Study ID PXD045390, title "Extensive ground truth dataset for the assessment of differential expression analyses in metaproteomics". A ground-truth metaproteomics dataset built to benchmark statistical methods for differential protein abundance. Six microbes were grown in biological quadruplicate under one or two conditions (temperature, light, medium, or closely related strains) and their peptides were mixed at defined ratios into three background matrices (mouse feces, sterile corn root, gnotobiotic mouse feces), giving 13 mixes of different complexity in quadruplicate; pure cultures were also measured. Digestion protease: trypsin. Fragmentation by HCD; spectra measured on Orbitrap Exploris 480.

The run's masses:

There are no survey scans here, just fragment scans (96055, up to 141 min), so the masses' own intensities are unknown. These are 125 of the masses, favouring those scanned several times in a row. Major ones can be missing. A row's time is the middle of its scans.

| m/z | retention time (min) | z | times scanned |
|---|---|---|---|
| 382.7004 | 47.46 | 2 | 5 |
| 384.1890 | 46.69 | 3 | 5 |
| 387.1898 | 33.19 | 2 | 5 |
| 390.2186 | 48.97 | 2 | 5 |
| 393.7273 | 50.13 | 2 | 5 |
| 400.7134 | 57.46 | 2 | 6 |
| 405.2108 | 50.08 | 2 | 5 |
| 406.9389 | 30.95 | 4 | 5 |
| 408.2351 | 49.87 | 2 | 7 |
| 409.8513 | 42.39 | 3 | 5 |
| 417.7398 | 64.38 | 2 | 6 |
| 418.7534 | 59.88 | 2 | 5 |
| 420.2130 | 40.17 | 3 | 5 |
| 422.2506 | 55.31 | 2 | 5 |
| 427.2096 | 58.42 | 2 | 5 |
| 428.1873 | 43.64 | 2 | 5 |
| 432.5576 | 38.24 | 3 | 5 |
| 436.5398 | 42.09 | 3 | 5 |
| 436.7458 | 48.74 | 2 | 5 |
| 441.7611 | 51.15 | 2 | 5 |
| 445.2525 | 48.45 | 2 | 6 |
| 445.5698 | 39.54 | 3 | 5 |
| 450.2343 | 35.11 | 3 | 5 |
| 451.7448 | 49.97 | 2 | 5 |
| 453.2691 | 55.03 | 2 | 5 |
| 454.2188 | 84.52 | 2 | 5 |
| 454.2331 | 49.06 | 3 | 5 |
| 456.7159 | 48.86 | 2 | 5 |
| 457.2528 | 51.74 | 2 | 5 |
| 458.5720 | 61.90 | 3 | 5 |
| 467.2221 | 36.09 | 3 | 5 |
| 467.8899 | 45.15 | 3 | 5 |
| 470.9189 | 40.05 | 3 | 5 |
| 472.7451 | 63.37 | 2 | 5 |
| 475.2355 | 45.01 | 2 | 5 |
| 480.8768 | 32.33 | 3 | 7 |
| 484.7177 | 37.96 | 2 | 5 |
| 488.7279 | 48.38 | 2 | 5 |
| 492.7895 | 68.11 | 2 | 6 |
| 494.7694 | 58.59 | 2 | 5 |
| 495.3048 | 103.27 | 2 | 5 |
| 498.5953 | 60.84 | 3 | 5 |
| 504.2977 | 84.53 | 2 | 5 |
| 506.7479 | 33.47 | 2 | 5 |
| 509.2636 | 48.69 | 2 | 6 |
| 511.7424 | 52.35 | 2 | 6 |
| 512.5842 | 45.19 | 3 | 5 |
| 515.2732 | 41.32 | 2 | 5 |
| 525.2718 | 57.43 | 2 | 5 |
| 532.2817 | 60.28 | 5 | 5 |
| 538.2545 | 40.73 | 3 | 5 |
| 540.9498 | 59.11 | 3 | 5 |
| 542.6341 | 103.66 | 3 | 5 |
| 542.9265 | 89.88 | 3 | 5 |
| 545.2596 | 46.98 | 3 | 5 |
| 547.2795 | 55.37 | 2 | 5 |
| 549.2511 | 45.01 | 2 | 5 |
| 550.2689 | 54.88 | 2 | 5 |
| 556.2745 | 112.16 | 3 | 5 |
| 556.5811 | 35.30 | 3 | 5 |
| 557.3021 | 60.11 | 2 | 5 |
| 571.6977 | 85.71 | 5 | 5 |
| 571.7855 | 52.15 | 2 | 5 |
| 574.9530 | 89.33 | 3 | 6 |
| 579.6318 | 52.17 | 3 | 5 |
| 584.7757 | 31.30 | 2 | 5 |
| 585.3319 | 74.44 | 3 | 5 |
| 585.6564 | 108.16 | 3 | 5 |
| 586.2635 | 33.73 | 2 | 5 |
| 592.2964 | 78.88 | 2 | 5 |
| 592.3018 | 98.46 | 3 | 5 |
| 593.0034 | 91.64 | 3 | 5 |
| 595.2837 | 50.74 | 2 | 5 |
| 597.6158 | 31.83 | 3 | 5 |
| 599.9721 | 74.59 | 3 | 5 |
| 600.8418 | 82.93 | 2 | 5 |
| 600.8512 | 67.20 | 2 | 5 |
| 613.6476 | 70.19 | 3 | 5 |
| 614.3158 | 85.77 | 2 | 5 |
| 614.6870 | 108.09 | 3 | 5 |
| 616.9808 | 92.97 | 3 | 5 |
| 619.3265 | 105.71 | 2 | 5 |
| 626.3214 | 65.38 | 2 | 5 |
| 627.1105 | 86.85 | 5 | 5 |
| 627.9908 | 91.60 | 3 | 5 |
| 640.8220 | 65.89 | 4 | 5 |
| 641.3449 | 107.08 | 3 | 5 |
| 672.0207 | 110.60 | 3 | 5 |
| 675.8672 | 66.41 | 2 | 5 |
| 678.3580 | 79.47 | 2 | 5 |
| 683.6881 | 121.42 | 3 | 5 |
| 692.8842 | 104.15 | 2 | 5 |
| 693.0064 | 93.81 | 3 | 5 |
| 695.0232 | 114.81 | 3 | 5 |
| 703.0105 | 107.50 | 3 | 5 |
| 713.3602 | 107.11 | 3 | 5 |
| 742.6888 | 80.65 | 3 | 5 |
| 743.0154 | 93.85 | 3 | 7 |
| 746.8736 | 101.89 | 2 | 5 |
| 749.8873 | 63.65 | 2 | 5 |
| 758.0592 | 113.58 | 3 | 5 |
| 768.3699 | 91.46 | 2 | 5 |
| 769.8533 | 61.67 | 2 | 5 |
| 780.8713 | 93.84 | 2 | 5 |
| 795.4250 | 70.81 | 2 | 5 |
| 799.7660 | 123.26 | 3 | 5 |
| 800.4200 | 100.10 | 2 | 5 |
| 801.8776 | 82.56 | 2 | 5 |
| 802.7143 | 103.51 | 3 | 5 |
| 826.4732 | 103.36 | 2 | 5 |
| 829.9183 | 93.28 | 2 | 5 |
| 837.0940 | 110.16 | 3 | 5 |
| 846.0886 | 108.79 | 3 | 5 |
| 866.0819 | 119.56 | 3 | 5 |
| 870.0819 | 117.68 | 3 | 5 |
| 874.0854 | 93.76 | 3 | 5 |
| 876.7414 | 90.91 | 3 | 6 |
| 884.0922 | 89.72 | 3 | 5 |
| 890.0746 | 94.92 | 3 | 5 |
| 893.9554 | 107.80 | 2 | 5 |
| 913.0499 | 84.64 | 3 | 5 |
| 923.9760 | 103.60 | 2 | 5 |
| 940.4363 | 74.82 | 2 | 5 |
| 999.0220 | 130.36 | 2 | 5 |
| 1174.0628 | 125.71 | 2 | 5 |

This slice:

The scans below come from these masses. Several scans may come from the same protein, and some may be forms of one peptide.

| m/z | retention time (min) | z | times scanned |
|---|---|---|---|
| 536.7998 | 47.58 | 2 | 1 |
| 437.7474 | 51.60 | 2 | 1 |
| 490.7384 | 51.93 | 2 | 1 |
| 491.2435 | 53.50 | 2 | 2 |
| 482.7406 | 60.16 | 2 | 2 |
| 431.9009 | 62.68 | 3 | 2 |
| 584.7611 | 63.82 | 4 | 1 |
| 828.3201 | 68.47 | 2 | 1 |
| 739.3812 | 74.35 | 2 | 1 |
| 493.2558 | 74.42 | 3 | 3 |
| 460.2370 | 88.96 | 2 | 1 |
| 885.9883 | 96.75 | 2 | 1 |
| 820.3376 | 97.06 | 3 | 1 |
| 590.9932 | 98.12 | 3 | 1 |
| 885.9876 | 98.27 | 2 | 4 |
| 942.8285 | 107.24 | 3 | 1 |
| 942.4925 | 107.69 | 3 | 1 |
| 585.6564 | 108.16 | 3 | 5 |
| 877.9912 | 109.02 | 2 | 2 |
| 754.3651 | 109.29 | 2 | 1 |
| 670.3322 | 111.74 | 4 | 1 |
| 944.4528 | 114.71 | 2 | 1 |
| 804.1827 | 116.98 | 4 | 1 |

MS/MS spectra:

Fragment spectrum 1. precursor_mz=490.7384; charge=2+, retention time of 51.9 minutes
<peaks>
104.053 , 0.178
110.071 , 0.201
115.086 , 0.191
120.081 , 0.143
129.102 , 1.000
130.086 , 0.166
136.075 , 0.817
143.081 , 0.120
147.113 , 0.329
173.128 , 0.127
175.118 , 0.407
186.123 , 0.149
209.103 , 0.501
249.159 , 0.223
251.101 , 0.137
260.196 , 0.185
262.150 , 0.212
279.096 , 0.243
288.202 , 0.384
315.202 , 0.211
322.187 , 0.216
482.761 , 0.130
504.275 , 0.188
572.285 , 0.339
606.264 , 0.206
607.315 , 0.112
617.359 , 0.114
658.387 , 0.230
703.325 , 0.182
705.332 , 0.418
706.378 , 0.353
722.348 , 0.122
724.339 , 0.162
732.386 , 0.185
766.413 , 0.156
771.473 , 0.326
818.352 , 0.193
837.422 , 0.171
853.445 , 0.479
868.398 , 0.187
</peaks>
Matched peaks: 175.12 = y1 +R; 504.28 = y4 +TLD; 617.36 = y5 +I; 732.39 = y6 +D; 104.05 = imm. M
Match: M(+15.99)TDITLDR
Posterior probability: 85%
Next best: another sequence or form (15%)
Protein: 3-isopropylmalate dehydratase large subunit (leuC, Q1MAJ9, Rhizobium johnstonii)
Apparently also in the isolation window: YDMPC(+57.02)PAK (2+), giving 147.11 = y1; 279.10 = b2; 315.20 = y3; 572.29 = y5; 703.33 = y6; 818.35 = y7

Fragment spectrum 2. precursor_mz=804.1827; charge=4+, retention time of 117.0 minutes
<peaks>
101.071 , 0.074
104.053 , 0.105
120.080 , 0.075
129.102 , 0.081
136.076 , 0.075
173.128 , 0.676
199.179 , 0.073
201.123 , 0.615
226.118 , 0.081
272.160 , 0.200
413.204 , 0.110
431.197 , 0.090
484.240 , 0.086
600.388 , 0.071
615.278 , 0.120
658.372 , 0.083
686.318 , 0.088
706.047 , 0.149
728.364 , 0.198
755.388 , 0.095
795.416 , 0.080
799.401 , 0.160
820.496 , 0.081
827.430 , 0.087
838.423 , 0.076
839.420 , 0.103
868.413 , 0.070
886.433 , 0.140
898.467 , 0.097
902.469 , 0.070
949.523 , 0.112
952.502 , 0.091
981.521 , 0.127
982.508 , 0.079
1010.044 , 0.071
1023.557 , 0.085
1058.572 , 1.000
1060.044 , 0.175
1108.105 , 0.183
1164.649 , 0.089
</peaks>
Matched peaks: 820.50 = y7; 949.52 = y8 +E; 981.52 = y18++; 1010.04 = y19++ +G; 1058.57 = y20++ +P; 706.05 = y20+++; 1108.11 = y21++ +V; 1164.65 = y22++ +I; 201.12 = b2 +TV; 272.16 = b3 +A; 755.39 = b8; 886.43 = b9 +M; 129.10 = y1-H2O; 868.41 = b9-H2O; 173.13 = a2; 413.20 = int PTVD; 431.20 = int DAMI; 484.24 = int PTVDA; 615.28 = int PTVDAM; 101.07 = imm. Q; 104.05 = imm. M; 120.08 = imm. F
Match: TVAPTVDAMIVPGSGLVKEQAEAEGLDKIFK
Posterior probability: 90%
Next best: none found
Protein: 3-isopropylmalate dehydratase large subunit (leuC, Q1MAJ9, Rhizobium johnstonii)

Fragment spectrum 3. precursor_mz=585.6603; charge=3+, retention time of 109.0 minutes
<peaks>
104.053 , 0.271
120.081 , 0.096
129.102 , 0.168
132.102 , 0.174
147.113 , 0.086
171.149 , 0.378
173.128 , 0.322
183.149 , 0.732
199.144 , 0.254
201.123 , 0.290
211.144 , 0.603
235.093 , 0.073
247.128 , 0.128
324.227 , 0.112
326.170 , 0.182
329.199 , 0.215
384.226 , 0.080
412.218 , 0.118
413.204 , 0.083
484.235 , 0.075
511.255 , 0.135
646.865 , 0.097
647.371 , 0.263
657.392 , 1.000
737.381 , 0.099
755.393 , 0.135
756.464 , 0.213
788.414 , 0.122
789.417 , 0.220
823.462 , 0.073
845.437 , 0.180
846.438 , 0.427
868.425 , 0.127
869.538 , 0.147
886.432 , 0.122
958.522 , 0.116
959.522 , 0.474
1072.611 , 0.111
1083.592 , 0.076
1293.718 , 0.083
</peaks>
Compared with scan 2, this peptide measures about 1458.74 Da lighter. Shared peaks include scan 2's b2, b8 and b9. Moved by the same mass, divided by the ion's charge: that scan's y20++ to 329.20 (y7++ here).
Matched peaks: 147.11 = y1 +K; 657.39 = y7; 329.20 = y7++; 756.46 = y8 +V; 869.54 = y9 +I; 201.12 = b2 +TV; 755.39 = b8; 886.43 = b9 +M; 129.10 = y1-H2O; 737.38 = b8-H2O; 868.43 = b9-H2O; 173.13 = a2; 412.22 = int PGSGL; 413.20 = int PTVD; 104.05 = imm. M
Match: TVAPTVDAMIVPGSGLVK
Posterior probability: 90%
Next best: none found
Protein: 3-isopropylmalate dehydratase large subunit (leuC, Q1MAJ9, Rhizobium johnstonii)

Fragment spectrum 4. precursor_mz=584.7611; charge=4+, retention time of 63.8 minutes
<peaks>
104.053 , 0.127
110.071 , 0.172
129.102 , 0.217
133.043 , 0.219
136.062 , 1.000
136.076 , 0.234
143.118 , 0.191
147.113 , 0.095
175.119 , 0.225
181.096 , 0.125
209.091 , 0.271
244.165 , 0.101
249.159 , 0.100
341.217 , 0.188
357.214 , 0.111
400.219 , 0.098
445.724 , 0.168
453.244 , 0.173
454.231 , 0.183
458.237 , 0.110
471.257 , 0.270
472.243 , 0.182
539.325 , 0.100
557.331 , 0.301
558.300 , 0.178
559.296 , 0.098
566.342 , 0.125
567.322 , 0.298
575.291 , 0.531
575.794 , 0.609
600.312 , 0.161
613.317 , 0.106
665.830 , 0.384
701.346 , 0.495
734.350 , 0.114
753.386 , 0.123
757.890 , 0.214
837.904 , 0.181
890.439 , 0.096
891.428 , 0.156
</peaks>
Matched peaks: 175.12 = y1 +R; 181.10 = y3++ +GE; 458.24 = y4 +P; 600.31 = y10++; 665.83 = y11++ +M; 701.35 = y12++ +A; 757.89 = y13++ +L; 837.90 = y14++ +C(+57.02); 209.09 = b2-H2O; 104.05 = imm. M; 133.04 = imm. C(cam)
Match: EPGC(+57.02)SMC(+57.02)LAMNDDRLKPGER
Posterior probability: 90%
Next best: none found
Protein: 3-isopropylmalate dehydratase large subunit (leuC, Q1MAJ9, Rhizobium johnstonii)

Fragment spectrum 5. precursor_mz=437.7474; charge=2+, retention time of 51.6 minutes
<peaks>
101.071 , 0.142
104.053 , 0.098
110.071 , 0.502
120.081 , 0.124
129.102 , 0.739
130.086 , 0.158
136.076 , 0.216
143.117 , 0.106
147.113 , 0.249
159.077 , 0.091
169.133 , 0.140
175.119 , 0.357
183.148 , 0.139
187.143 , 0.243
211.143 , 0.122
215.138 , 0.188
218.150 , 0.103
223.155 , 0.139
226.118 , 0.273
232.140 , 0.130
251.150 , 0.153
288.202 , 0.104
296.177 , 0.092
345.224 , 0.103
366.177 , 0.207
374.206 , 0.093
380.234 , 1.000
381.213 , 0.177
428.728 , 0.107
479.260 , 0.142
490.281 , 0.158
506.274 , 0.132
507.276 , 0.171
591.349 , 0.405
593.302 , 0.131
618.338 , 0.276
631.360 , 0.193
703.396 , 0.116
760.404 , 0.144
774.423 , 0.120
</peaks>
Matched peaks: 175.12 = y1 +R; 490.28 = y4 +APF; 101.07 = imm. Q; 120.08 = imm. F
Match: KAQGAPFR
Posterior probability: 45%
Next best: LGRDSGIR at M+1 (25%); another sequence or form (30%)
Protein: FecR family protein (GAN93_06595, A0A7J5JT72, Bacteroides thetaiotaomicron), if the peptide is right
Apparently also in the isolation window: HLDLNKPIYAK (3+), giving 147.11 = y1; 218.15 = y2; 251.15 = b2; 366.18 = b3; 381.21 = y3; 479.26 = b4; 591.35 = y5; 593.30 = b5

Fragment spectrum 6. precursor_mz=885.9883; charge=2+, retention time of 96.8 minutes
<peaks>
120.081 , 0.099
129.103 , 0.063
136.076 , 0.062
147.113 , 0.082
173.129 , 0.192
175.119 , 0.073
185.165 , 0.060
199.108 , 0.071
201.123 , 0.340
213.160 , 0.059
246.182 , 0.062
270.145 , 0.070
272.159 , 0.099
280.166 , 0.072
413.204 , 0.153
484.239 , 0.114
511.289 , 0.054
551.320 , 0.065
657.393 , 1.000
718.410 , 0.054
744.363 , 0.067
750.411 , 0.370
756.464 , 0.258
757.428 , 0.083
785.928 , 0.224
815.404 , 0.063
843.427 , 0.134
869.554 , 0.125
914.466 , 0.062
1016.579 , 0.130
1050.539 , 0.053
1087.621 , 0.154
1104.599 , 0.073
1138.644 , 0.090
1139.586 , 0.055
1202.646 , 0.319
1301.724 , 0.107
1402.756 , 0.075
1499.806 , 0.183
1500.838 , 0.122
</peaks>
Compared with scan 3, this peptide measures about 16.00 Da heavier. Shared peaks include scan 3's b2, y1, y7, y8 and y9.
Matched peaks: 147.11 = y1 +K; 246.18 = y2 +V; 657.39 = y7; 756.46 = y8 +V; 869.55 = y9 +I; 1016.58 = y10 +M(+15.99); 1087.62 = y11 +A; 1202.65 = y12 +D; 1301.72 = y13 +V; 1402.76 = y14 +T; 1499.81 = y15 +P; 750.41 = y15++; 785.93 = y16++ +A; 201.12 = b2 +TV; 272.16 = b3 +A; 129.10 = y1-H2O; 1138.64 = y12-CH4SO; 718.41 = y15-CH4SO++; 551.32 = b6-H2O; 173.13 = a2; 185.17 = int IV-CO; 199.11 = int PT; 213.16 = int IV; 270.15 = int APT; 413.20 = int PTVD; 484.24 = int PTVDA; 511.29 = int PGSGLV
Match: TVAPTVDAM(+15.99)IVPGSGLVK
Posterior probability: 99%
Next best: none found
Protein: 3-isopropylmalate dehydratase large subunit (leuC, Q1MAJ9, Rhizobium johnstonii)

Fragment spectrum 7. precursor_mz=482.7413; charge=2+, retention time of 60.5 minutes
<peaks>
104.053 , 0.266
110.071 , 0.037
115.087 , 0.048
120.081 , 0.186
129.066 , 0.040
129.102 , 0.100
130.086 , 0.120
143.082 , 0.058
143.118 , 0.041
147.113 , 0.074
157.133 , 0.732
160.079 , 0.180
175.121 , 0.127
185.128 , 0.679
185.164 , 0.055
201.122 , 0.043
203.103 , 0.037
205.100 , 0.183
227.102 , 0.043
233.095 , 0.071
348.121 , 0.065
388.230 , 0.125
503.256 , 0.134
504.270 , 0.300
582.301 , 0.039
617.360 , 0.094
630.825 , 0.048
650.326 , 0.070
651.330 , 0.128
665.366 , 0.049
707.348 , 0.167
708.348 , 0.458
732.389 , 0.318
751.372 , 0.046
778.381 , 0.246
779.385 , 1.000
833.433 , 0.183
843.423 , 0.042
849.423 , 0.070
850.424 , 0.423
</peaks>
Compared with scan 1, this peptide measures about 15.99 Da lighter. Shared peaks include that scan's y1, y4, y5 and y6.
Matched peaks: 175.12 = y1 +R; 504.27 = y4 +TLD; 617.36 = y5 +I; 732.39 = y6 +D; 833.43 = y7 +T; 233.10 = b2 +MT; 348.12 = b3 +D; 205.10 = a2; 104.05 = imm. M
Match: MTDITLDR
Posterior probability: 95%
Next best: none found
Protein: 3-isopropylmalate dehydratase large subunit (leuC, Q1MAJ9, Rhizobium johnstonii)
Apparently also in the isolation window: LAAGFDVNR (2+), giving 185.13 = b2; 388.23 = y3; 503.26 = y4; 650.33 = y5; 707.35 = y6; 778.38 = y7; 849.42 = y8

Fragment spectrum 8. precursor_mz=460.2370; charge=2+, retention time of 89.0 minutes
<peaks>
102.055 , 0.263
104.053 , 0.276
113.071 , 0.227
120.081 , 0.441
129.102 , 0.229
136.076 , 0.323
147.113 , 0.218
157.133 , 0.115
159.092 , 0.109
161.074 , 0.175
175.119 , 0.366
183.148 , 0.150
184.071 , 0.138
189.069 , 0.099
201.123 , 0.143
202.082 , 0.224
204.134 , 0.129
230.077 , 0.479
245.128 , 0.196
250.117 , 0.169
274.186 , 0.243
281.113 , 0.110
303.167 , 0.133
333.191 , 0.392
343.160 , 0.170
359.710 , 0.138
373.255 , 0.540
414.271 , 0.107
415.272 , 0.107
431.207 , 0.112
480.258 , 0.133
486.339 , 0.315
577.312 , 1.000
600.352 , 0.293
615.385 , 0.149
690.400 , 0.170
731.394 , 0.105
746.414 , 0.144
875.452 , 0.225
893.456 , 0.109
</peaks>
Matched peaks: 147.11 = y1 +K; 333.19 = y2 +W; 480.26 = y3 +F; 577.31 = y4 +P; 690.40 = y5 +L; 230.08 = b2 +ND; 343.16 = b3 +L; 129.10 = y1-H2O; 202.08 = a2; 431.21 = int PFW; 120.08 = imm. F; 159.09 = imm. W
Match: NDLPFWK
Posterior probability: 99%
Next best: none found
Protein: UPF0260 protein RL1394 (RL1394, Q1MJG9, Rhizobium johnstonii) (or a close relative)

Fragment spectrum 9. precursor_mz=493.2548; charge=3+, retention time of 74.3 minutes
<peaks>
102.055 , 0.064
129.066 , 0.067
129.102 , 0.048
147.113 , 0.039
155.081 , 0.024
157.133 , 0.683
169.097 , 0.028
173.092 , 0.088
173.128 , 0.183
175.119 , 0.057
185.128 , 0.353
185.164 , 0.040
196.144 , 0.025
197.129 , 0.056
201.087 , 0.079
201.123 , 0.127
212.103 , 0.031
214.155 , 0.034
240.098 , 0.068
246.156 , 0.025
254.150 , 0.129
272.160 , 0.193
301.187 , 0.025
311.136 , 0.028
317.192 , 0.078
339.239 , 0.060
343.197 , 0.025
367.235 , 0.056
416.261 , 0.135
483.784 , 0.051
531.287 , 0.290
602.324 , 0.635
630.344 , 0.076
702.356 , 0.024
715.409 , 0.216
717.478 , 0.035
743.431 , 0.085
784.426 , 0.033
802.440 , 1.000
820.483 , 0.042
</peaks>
Matched peaks: 147.11 = y1 +K; 820.48 = y7; 129.10 = y1-H2O; 602.32 = y11-NH3++; 240.10 = b2-H2O; 311.14 = b3-H2O; 102.06 = a1
Match: EQAEAEGLDKIFK
Posterior probability: 60%
Next best: another sequence or form (40%)
Protein: 3-isopropylmalate dehydratase large subunit (leuC, Q1MAJ9, Rhizobium johnstonii), if the peptide is right
Apparently also in the isolation window: ALSLADVAAR (2+), giving 175.12 = y1; 185.13 = b2; 246.16 = y2; 272.16 = b3; 317.19 = y3; 416.26 = y4; 531.29 = y5; 715.41 = y7; 802.44 = y8

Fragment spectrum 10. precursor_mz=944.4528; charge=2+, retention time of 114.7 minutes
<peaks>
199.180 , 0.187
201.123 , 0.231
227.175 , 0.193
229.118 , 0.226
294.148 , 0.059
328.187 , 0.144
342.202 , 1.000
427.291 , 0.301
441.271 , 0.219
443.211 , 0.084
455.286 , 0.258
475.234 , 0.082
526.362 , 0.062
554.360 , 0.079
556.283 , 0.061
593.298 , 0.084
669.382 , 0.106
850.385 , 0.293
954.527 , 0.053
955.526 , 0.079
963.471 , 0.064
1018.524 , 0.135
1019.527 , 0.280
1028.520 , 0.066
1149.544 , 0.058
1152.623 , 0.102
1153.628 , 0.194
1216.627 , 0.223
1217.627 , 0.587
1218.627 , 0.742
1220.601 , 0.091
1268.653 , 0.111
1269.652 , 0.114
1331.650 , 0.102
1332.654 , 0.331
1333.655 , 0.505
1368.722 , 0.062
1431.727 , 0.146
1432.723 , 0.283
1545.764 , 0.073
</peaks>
Matched peaks: 850.39 = y7; 963.47 = y8 +L; 1149.54 = y9 +W; 1220.60 = y10 +A; 1545.76 = y13 +PDI; 1333.66 = b12
Match: ENVPDIAWLPPTC(+57.02)GYR
Posterior probability: 85%
Next best: another sequence or form (15%)
Protein: UPF0260 protein RL1394 (RL1394, Q1MJG9, Rhizobium johnstonii) (or a close relative)
Apparently also in the isolation window: LLDIVDPTPQTVDALM(+15.99)K (2+), giving 227.18 = b2; 294.15 = y2; 342.20 = b3; 455.29 = b4; 593.30 = y5; 669.38 = b6; 1018.52 = y9; 1216.63 = y11; 1331.65 = y12

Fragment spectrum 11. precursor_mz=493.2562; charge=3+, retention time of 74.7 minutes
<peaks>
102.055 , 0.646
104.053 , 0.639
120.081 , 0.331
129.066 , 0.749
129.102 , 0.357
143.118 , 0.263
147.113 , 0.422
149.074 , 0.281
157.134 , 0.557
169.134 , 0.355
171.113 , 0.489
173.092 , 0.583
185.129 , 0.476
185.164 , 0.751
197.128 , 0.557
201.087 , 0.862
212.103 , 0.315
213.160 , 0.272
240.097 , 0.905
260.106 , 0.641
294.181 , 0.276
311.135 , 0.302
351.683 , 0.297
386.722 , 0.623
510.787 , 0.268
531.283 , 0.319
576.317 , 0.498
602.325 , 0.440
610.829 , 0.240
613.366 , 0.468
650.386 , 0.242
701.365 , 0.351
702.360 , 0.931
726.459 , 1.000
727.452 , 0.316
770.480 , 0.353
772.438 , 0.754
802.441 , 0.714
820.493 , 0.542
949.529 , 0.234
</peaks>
Matched peaks: 147.11 = y1 +K; 294.18 = y2 +F; 650.39 = y5 +DKI; 820.49 = y7 +GL; 949.53 = y8 +E; 510.79 = y9++ +A; 610.83 = y11++ +AE; 129.10 = y1-H2O; 240.10 = b2-H2O; 311.14 = b3-H2O; 102.06 = a1; 120.08 = imm. F
Match: EQAEAEGLDKIFK
Posterior probability: 99%
Next best: none found
Protein: 3-isopropylmalate dehydratase large subunit (leuC, Q1MAJ9, Rhizobium johnstonii)

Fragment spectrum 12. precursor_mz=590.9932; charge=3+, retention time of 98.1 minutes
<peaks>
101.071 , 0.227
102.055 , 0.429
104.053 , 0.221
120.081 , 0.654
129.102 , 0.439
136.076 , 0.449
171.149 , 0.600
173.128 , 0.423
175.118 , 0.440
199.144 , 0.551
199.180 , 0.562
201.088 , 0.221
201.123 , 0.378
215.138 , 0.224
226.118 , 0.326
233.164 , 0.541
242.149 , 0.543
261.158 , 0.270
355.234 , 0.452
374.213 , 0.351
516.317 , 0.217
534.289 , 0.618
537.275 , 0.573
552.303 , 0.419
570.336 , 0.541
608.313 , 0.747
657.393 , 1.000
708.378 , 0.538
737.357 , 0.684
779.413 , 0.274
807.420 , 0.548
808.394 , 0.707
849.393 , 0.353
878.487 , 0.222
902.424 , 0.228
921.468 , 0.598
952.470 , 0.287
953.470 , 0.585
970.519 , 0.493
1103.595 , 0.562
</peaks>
Relative to scan 3, this peptide measures about 16.00 Da heavier. The peaks in common include scan 3's b2 and y7. Moved by the same mass: scan 3's b9 to 902.42.
Matched peaks: 657.39 = y7; 201.12 = b2 +TV; 902.42 = b9; 129.10 = y1-H2O; 173.13 = a2; 104.05 = imm. M
Match: TVAPTVDAM(+15.99)IVPGSGLVK
Posterior probability: 60%
Next best: another sequence or form (40%)
Protein: 3-isopropylmalate dehydratase large subunit (leuC, Q1MAJ9, Rhizobium johnstonii), if the peptide is right
Apparently also in the isolation window: LTFETQELAEAYAQR (3+), giving 175.12 = y1; 215.14 = b2; 374.21 = y3; 537.28 = y4; 608.31 = y5; 737.36 = y6; 808.39 = y7

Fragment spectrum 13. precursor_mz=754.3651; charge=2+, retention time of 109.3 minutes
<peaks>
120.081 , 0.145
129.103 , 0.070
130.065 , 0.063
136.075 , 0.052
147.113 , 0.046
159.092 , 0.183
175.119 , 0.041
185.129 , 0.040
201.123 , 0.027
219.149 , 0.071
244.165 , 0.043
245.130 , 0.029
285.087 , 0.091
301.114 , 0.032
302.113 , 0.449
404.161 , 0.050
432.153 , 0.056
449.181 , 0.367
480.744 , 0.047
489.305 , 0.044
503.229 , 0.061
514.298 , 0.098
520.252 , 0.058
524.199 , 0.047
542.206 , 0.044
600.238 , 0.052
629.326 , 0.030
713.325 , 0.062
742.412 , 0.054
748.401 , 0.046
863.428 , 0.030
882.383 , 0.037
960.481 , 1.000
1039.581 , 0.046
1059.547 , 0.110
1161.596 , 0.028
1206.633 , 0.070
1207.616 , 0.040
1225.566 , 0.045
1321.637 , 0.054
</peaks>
Matched peaks: 147.11 = y1 +K; 489.31 = y4 +QLT; 748.40 = y6 +C(+57.02)V; 863.43 = y7 +D; 960.48 = y8 +P; 480.74 = y8++; 1059.55 = y9 +V; 1321.64 = y11 +DF; 302.11 = b2 +WD; 449.18 = b3 +F; 129.10 = y1-H2O; 713.33 = int PDC(+57.02)VQL; 120.08 = imm. F; 159.09 = imm. W
Match: WDFVPDC(+57.02)VQLTK
Posterior probability: 99%
Next best: none found
Protein: UPF0260 protein RL1394 (RL1394, Q1MJG9, Rhizobium johnstonii) (or a close relative)
Apparently also in the isolation window: ADNWQAM(+15.99)FKDPSILDPEIR (3+), giving 175.12 = y1; 301.11 = b3; 514.30 = y4; 629.33 = y5; 742.41 = y6; 1039.58 = y9

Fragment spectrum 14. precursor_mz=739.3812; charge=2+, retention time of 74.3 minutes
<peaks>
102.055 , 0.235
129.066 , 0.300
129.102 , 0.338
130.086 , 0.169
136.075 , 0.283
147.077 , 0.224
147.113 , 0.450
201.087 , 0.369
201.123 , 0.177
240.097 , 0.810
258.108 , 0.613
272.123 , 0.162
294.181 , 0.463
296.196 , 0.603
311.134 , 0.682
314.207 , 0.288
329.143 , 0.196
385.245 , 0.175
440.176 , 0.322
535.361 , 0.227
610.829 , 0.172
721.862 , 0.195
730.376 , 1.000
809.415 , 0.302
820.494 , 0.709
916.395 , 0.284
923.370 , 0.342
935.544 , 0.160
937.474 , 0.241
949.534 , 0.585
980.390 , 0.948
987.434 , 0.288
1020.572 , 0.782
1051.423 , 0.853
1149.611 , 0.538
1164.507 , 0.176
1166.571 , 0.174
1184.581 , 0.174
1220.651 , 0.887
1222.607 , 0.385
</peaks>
The same neutral mass as scan 11, at another charge and at about the same time. The peaks in common include scan 11's y1, y2, y7, y8 and y11++.
Matched peaks: 147.11 = y1 +K; 294.18 = y2 +F; 535.36 = y4 +KI; 820.49 = y7 +GLD; 949.53 = y8 +E; 1020.57 = y9 +A; 1149.61 = y10 +E; 1220.65 = y11 +A; 610.83 = y11++; 258.11 = b2 +EQ; 329.14 = b3 +A; 1184.58 = b11; 129.10 = y1-H2O; 130.09 = y1-NH3; 240.10 = b2-H2O; 311.13 = b3-H2O; 440.18 = b4-H2O; 1166.57 = b11-H2O; 102.06 = a1; 730.38 = p-H2O++; 201.09 = int AE; 272.12 = int AEA
Match: EQAEAEGLDKIFK
Posterior probability: 99%
Next best: none found
Protein: 3-isopropylmalate dehydratase large subunit (leuC, Q1MAJ9, Rhizobium johnstonii)
Apparently also in the isolation window: LSLIAGPC(+57.02)QM(+15.99)ESR (2+), giving 201.12 = b2; 314.21 = b3; 923.37 = y7; 980.39 = y8; 1051.42 = y9; 1164.51 = y10

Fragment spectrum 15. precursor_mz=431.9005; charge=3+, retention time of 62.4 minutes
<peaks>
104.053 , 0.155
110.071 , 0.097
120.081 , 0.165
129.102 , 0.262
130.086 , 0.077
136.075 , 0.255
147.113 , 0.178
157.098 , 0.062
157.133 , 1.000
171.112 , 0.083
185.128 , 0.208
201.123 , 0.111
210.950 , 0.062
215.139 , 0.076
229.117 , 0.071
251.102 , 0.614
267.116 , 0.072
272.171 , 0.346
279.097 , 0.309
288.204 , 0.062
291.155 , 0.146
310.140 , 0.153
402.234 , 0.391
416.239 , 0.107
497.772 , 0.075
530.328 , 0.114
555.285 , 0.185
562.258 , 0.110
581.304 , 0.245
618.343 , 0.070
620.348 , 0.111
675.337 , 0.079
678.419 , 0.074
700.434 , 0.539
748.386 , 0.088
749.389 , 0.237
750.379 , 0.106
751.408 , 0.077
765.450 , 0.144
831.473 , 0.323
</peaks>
Matched peaks: 147.11 = y1 +K; 402.23 = y4 +PGT; 530.33 = y5 +K; 700.43 = y7 +GL; 831.47 = y8 +M; 416.24 = y8++; 497.77 = y9++ +Y; 555.29 = y10++ +D; 185.13 = b2 +AL; 129.10 = y1-H2O; 130.09 = y1-NH3; 157.13 = a2; 171.11 = int GL; 201.12 = int LD-CO; 229.12 = int LD; 251.10 = int DY-CO; 279.10 = int DY; 104.05 = imm. M; 136.08 = imm. Y
Match: ALDYMGLKPGTK
Posterior probability: 99%
Next best: none found
Protein: 3-isopropylmalate dehydratase large subunit (leuC, Q1MAJ9, Rhizobium johnstonii)

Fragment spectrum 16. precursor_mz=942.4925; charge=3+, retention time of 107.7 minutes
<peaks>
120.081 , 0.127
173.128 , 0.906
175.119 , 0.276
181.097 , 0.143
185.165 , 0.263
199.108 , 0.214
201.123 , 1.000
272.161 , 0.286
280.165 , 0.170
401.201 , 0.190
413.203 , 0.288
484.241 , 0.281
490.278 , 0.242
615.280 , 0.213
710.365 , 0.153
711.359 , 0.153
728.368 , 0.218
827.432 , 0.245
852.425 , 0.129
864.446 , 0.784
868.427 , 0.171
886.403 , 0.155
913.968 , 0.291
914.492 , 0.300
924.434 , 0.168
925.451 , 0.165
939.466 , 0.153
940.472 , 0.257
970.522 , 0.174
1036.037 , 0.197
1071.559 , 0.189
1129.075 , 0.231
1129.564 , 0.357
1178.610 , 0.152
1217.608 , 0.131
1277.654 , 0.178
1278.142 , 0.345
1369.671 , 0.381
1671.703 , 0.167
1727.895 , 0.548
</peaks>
Compared with scan 2, this peptide measures about 388.25 Da lighter. The peaks in common include that scan's b2 and b3. Shifted by that mass, divided by the ion's charge: that scan's y20++ to 864.45 (y17++ here), y21++ to 913.97 (y18++ here), y22++ to 970.52 (y19++ here).
Matched peaks: 1217.61 = y11; 1727.90 = y17; 864.45 = y17++; 913.97 = y18++ +V; 970.52 = y19++ +I; 1036.04 = y20++ +M; 1071.56 = y21++ +A; 1129.08 = y22++ +D; 1178.61 = y23++ +V; 1277.65 = y25++ +PT; 201.12 = b2 +TV; 272.16 = b3 +A; 868.43 = b9-H2O; 173.13 = a2; 181.10 = int PT-H2O; 199.11 = int PT; 413.20 = int PTVD; 484.24 = int PTVDA; 615.28 = int PTVDAM
Match: TVAPTVDAMIVPGSGLVKEQAEAEGLDK
Posterior probability: 90%
Next best: none found
Protein: 3-isopropylmalate dehydratase large subunit (leuC, Q1MAJ9, Rhizobium johnstonii)
Apparently also in the isolation window: SIEAISDQVASAGYPFAR (2+), giving 175.12 = y1; 401.20 = b4; 490.28 = y4; 710.37 = y6; 939.47 = y9

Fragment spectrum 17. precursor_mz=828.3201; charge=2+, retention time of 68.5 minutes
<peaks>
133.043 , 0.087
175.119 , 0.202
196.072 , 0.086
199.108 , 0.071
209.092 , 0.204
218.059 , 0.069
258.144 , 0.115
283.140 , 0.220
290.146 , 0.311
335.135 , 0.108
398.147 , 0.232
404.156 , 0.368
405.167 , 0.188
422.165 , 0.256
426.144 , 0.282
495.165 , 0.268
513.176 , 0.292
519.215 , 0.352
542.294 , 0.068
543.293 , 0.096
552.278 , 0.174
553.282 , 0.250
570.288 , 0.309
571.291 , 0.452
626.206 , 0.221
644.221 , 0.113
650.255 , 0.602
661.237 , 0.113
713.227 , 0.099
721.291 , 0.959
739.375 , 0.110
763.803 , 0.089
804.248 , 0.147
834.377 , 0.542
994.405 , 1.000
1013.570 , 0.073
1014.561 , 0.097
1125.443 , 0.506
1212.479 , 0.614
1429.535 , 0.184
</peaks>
Matched peaks: 175.12 = y1 +R; 290.15 = y2 +D; 519.22 = y4 +ND; 650.26 = y5 +M; 721.29 = y6 +A; 834.38 = y7 +L; 994.41 = y8 +C(+57.02); 1125.44 = y9 +M; 1212.48 = y10 +S; 1429.54 = y12 +GC(+57.02); 209.09 = b2-H2O; 426.14 = b4-H2O; 513.18 = b5-H2O; 644.22 = b6-H2O; 804.25 = b7-H2O; 199.11 = a2; 218.06 = int GC(+57.02); 133.04 = imm. C(cam)
Match: EPGC(+57.02)SMC(+57.02)LAMNDDR
Posterior probability: 99%
Next best: none found
Protein: 3-isopropylmalate dehydratase large subunit (leuC, Q1MAJ9, Rhizobium johnstonii)

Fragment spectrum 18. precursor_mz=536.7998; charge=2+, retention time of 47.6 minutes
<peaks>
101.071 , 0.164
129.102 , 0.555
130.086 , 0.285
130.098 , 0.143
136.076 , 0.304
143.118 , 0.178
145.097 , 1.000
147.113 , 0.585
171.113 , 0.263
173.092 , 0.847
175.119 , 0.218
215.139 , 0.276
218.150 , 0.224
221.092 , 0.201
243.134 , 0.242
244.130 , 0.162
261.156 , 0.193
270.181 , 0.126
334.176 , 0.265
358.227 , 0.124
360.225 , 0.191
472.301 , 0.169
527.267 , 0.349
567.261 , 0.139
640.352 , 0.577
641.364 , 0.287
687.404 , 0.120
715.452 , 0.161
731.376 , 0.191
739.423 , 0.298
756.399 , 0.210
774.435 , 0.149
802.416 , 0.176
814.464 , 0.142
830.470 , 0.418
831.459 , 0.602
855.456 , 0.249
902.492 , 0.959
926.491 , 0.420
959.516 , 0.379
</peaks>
Matched peaks: 147.11 = y1 +K; 218.15 = y2 +A; 715.45 = y6; 358.23 = y6++; 830.47 = y7 +D; 959.52 = y8 +E; 243.13 = b2 +IE; 855.46 = b7; 926.49 = b8 +A; 129.10 = y1-H2O; 130.09 = y1-NH3; 215.14 = a2
Match: IEDLREVAK
Posterior probability: 90%
Next best: none found
Protein: 3-isopropylmalate dehydratase large subunit (leuC, Q1MAJ9, Rhizobium johnstonii)
Apparently also in the isolation window: TAAGSDLVVNK (2+), giving 173.09 = b2; 244.13 = b3; 261.16 = y2; 360.23 = y3; 687.40 = y6; 774.44 = y7; 831.46 = y8; 902.49 = y9

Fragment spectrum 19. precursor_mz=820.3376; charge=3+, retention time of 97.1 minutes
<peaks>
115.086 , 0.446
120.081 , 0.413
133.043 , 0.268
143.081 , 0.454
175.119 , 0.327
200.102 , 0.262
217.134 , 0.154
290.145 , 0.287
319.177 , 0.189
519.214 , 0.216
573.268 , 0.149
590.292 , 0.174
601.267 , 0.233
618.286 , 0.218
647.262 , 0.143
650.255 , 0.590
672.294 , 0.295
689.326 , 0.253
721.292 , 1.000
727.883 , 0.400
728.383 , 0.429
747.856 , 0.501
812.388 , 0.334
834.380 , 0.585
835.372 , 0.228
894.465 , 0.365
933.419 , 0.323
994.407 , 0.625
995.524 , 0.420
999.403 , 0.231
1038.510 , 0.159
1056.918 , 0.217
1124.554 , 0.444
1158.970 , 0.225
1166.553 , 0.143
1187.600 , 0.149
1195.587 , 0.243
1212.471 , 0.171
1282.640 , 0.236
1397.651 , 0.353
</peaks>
Relative to scan 17, the neutral mass is about 803.37 Da heavier. The peaks in common include that scan's y1, y2, y4, y5, y6, y7, y8 and y10.
Matched peaks: 175.12 = y1 +R; 290.15 = y2 +D; 519.21 = y4 +ND; 650.26 = y5 +M; 721.29 = y6 +A; 834.38 = y7 +L; 994.41 = y8 +C(+57.02); 1212.47 = y10 +SM; 999.40 = y16++; 1056.92 = y17++ +D; 1158.97 = y19++ +GF; 143.08 = b2 +AA; 200.10 = b3 +G; 933.42 = b8; 115.09 = a2; 120.08 = imm. F; 133.04 = imm. C(cam)
Match: AAGFDWREPGC(+57.02)SMC(+57.02)LAMNDDR
Posterior probability: 99%
Next best: none found
Protein: 3-isopropylmalate dehydratase large subunit (leuC, Q1MAJ9, Rhizobium johnstonii)

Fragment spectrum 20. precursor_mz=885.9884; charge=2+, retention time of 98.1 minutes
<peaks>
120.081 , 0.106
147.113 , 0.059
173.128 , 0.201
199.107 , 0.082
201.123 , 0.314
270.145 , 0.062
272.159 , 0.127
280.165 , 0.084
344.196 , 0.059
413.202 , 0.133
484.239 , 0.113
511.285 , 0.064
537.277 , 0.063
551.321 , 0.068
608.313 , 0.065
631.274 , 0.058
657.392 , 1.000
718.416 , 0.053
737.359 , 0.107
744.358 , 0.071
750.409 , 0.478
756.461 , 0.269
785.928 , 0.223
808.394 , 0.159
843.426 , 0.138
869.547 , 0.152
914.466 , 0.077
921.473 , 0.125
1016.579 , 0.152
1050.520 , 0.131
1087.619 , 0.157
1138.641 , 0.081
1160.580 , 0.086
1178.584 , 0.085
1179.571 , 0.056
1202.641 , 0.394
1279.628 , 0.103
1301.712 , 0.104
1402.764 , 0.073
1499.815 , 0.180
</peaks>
Same precursor as scan 6. The peaks in common include scan 6's y10, y11, y12, y13, y14, y15, y15++ and y16++.
Matched peaks: 147.11 = y1 +K; 657.39 = y7; 756.46 = y8 +V; 869.55 = y9 +I; 1016.58 = y10 +M(+15.99); 1087.62 = y11 +A; 1202.64 = y12 +D; 1301.71 = y13 +V; 1402.76 = y14 +T; 1499.82 = y15 +P; 750.41 = y15++; 785.93 = y16++ +A; 201.12 = b2 +TV; 272.16 = b3 +A; 1138.64 = y12-CH4SO; 551.32 = b6-H2O; 173.13 = a2; 199.11 = int PT; 270.15 = int APT; 413.20 = int PTVD; 484.24 = int PTVDA; 511.29 = int PGSGLV; 631.27 = int PTVDAM(+15.99)
Match: TVAPTVDAM(+15.99)IVPGSGLVK
Posterior probability: 99%
Next best: none found
Protein: 3-isopropylmalate dehydratase large subunit (leuC, Q1MAJ9, Rhizobium johnstonii)
Apparently also in the isolation window: LTFETQELAEAYAQR (2+), giving 537.28 = y4; 608.31 = y5; 737.36 = y6; 808.39 = y7; 921.47 = y8; 1050.52 = y9; 1178.58 = y10; 1279.63 = y11

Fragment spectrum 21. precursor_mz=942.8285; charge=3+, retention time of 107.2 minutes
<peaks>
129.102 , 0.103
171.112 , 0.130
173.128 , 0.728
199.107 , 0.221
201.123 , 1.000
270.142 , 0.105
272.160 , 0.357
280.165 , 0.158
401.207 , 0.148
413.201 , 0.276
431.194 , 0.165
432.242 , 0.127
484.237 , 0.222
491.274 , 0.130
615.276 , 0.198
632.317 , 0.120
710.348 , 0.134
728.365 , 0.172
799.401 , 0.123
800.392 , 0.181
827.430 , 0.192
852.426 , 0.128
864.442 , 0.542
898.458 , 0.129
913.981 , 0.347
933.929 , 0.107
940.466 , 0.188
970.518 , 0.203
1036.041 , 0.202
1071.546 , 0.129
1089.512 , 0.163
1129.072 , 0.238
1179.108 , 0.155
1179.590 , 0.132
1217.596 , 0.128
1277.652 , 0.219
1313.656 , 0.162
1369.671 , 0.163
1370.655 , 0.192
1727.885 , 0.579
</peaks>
Matched peaks: 432.24 = y4; 632.32 = y6 +AE; 1089.51 = y10; 1217.60 = y11 +K; 1727.89 = y17; 864.44 = y17++; 913.98 = y18++ +V; 970.52 = y19++ +I; 1036.04 = y20++ +M; 1071.55 = y21++ +A; 1129.07 = y22++ +D; 1277.65 = y25++ +PTV; 201.12 = b2 +TV; 272.16 = b3 +A; 129.10 = y1-H2O; 173.13 = a2; 171.11 = int VA; 199.11 = int PT; 270.14 = int APT; 413.20 = int PTVD; 431.19 = int DAMI; 484.24 = int PTVDA; 615.28 = int PTVDAM
Match: TVAPTVDAMIVPGSGLVKEQAEAEGLDK at M+1
Posterior probability: 90%
Next best: none found
Protein: 3-isopropylmalate dehydratase large subunit (leuC, Q1MAJ9, Rhizobium johnstonii)

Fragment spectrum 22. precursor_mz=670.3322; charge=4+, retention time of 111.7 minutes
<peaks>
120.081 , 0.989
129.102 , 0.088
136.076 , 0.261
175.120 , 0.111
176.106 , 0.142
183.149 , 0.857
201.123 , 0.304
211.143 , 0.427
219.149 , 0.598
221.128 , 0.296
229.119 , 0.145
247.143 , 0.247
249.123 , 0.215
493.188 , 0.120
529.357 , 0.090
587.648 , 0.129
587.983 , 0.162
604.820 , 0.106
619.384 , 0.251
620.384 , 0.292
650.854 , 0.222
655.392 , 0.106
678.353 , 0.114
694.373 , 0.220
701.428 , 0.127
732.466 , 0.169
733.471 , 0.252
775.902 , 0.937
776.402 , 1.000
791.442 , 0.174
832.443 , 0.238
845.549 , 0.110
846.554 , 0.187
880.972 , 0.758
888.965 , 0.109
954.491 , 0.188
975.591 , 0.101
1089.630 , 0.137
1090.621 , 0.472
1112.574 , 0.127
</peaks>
Matched peaks: 175.12 = y1 +R; 604.82 = y12++; 888.97 = y18++; 229.12 = b2 +DL; 201.12 = a2; 136.08 = imm. Y
Match: DLYWWHPLVSGDPETVHAAGISAR at M+1
Posterior probability: 35%
Next best: another sequence or form (65%)
Protein: UPF0260 protein RL1394 (RL1394, Q1MJG9, Rhizobium johnstonii), if the peptide is right

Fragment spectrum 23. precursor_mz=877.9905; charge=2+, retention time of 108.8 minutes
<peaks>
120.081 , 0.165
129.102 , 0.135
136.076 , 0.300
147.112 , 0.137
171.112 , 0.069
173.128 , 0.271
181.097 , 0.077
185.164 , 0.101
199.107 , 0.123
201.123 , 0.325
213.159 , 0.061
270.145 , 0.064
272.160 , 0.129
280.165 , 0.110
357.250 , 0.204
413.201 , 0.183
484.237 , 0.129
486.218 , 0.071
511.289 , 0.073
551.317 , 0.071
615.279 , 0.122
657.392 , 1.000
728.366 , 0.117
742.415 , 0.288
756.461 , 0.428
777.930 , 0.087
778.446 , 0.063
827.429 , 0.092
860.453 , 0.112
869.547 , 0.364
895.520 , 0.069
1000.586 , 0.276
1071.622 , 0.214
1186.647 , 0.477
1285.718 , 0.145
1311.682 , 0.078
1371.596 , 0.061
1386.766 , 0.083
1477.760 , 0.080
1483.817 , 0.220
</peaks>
Same neutral mass as scan 3, at another charge and at about the same time. Shared peaks include that scan's b2, y1, y7, y8 and y9.
Matched peaks: 147.11 = y1 +K; 657.39 = y7; 756.46 = y8 +V; 869.55 = y9 +I; 1000.59 = y10 +M; 1071.62 = y11 +A; 1186.65 = y12 +D; 1285.72 = y13 +V; 1386.77 = y14 +T; 1483.82 = y15 +P; 742.42 = y15++; 777.93 = y16++ +A; 201.12 = b2 +TV; 272.16 = b3 +A; 129.10 = y1-H2O; 551.32 = b6-H2O; 173.13 = a2; 171.11 = int VA; 181.10 = int PT-H2O; 185.16 = int IV-CO; 199.11 = int PT; 213.16 = int IV; 270.15 = int APT; 413.20 = int PTVD; 484.24 = int PTVDA; 511.29 = int PGSGLV; 615.28 = int PTVDAM
Match: TVAPTVDAMIVPGSGLVK
Posterior probability: 99%
Next best: none found
Protein: 3-isopropylmalate dehydratase large subunit (leuC, Q1MAJ9, Rhizobium johnstonii)

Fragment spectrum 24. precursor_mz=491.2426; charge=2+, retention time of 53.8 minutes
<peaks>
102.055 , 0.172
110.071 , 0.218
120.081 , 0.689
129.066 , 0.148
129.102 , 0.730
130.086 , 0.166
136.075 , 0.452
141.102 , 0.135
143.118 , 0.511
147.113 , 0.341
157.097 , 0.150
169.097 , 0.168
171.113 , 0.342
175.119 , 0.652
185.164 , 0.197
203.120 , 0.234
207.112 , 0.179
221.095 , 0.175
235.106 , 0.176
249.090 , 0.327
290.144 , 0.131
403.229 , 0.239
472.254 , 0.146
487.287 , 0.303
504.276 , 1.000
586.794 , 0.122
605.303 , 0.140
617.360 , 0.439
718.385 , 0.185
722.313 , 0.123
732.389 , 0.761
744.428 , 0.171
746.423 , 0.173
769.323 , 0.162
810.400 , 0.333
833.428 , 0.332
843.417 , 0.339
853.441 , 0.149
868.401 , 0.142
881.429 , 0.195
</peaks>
Matched peaks: 175.12 = y1 +R; 290.14 = y2 +D; 403.23 = y3 +L; 504.28 = y4 +T; 617.36 = y5 +I; 732.39 = y6 +D; 833.43 = y7 +T; 249.09 = b2 +M(+15.99)T; 221.10 = a2
Match: M(+15.99)TDITLDR at M+1
Posterior probability: 99%
Next best: none found
Protein: 3-isopropylmalate dehydratase large subunit (leuC, Q1MAJ9, Rhizobium johnstonii)

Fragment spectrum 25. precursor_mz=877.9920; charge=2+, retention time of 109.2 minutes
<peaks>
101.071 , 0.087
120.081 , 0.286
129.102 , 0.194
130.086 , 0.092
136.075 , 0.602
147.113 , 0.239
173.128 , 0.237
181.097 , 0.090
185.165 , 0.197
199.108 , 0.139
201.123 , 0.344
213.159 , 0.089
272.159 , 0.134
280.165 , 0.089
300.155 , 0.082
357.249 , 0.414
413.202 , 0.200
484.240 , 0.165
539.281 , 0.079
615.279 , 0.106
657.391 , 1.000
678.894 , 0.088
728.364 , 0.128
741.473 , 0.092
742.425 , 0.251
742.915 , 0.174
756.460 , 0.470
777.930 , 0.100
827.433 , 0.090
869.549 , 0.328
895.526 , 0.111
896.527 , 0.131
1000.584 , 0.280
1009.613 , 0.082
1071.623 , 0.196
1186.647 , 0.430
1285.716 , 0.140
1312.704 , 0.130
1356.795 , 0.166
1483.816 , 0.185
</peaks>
Same precursor as scan 23 and at about the same time. Recurring here: that scan's y8, y9, y10, y11, y12, y13, y15 and y16++.
Matched peaks: 147.11 = y1 +K; 657.39 = y7; 756.46 = y8 +V; 869.55 = y9 +I; 1000.58 = y10 +M; 1071.62 = y11 +A; 1186.65 = y12 +D; 1285.72 = y13 +V; 1483.82 = y15 +PT; 777.93 = y16++ +A; 201.12 = b2 +TV; 272.16 = b3 +A; 129.10 = y1-H2O; 130.09 = y1-NH3; 173.13 = a2; 181.10 = int PT-H2O; 185.17 = int IV-CO; 199.11 = int PT; 213.16 = int IV; 413.20 = int PTVD; 484.24 = int PTVDA; 615.28 = int PTVDAM
Match: TVAPTVDAMIVPGSGLVK
Posterior probability: 99%
Next best: none found
Protein: 3-isopropylmalate dehydratase large subunit (leuC, Q1MAJ9, Rhizobium johnstonii)

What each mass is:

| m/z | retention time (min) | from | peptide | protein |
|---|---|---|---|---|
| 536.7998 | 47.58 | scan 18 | IEDLREVAK | leuC |
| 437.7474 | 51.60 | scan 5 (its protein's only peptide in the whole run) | KAQGAPFR (only a guess) | FecR family protein (A0A7J5JT72), if the peptide is right (rests on one peptide) |
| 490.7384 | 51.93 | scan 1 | M(+15.99)TDITLDR | leuC |
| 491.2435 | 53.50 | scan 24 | M(+15.99)TDITLDR at M+1 | leuC |
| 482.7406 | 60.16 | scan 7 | MTDITLDR | leuC |
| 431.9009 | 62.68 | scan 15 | ALDYMGLKPGTK | leuC |
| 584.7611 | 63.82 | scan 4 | EPGC(+57.02)SMC(+57.02)LAMNDDRLKPGER | leuC |
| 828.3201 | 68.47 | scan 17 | EPGC(+57.02)SMC(+57.02)LAMNDDR | leuC |
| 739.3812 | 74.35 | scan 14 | EQAEAEGLDKIFK | leuC |
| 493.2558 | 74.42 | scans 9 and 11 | EQAEAEGLDKIFK | leuC |
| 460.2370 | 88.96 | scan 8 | NDLPFWK | RL1394 (or a close relative) |
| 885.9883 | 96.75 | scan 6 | TVAPTVDAM(+15.99)IVPGSGLVK | leuC |
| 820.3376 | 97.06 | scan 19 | AAGFDWREPGC(+57.02)SMC(+57.02)LAMNDDR | leuC |
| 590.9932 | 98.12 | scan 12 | TVAPTVDAM(+15.99)IVPGSGLVK (uncertain) | leuC, if the peptide is right |
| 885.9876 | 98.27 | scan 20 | TVAPTVDAM(+15.99)IVPGSGLVK | leuC |
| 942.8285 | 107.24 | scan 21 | TVAPTVDAMIVPGSGLVKEQAEAEGLDK at M+1 | leuC |
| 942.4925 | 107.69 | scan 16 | TVAPTVDAMIVPGSGLVKEQAEAEGLDK | leuC |
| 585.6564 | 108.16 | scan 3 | TVAPTVDAMIVPGSGLVK | leuC |
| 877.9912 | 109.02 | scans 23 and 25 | TVAPTVDAMIVPGSGLVK | leuC |
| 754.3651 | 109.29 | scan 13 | WDFVPDC(+57.02)VQLTK | RL1394 (or a close relative) |
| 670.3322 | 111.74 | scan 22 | DLYWWHPLVSGDPETVHAAGISAR at M+1 (only a guess) | RL1394, if the peptide is right |
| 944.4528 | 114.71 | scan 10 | ENVPDIAWLPPTC(+57.02)GYR | RL1394 (or a close relative) |
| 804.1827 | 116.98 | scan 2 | TVAPTVDAMIVPGSGLVKEQAEAEGLDKIFK | leuC |

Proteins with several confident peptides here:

- Scans 1, 2, 3, 4, 6, 7, 11, 14, 15, 16, 17, 18, 19, 20, 21, 23, 24 and 25: 10 peptides of 3-isopropylmalate dehydratase large subunit (leuC, Q1MAJ9, Rhizobium johnstonii). These scans cover residues 325-344, 355-363 and 369-426 of its 469 residues. Scans 9 and 12 may belong here too.
- Scans 8, 10 and 13: 3 peptides of UPF0260 protein RL1394 (RL1394, Q1MJG9, Rhizobium johnstonii). These scans cover residues 2-8 and 67-94 of its 158 residues. Each could also come from a close relative. Scan 22 may belong here too.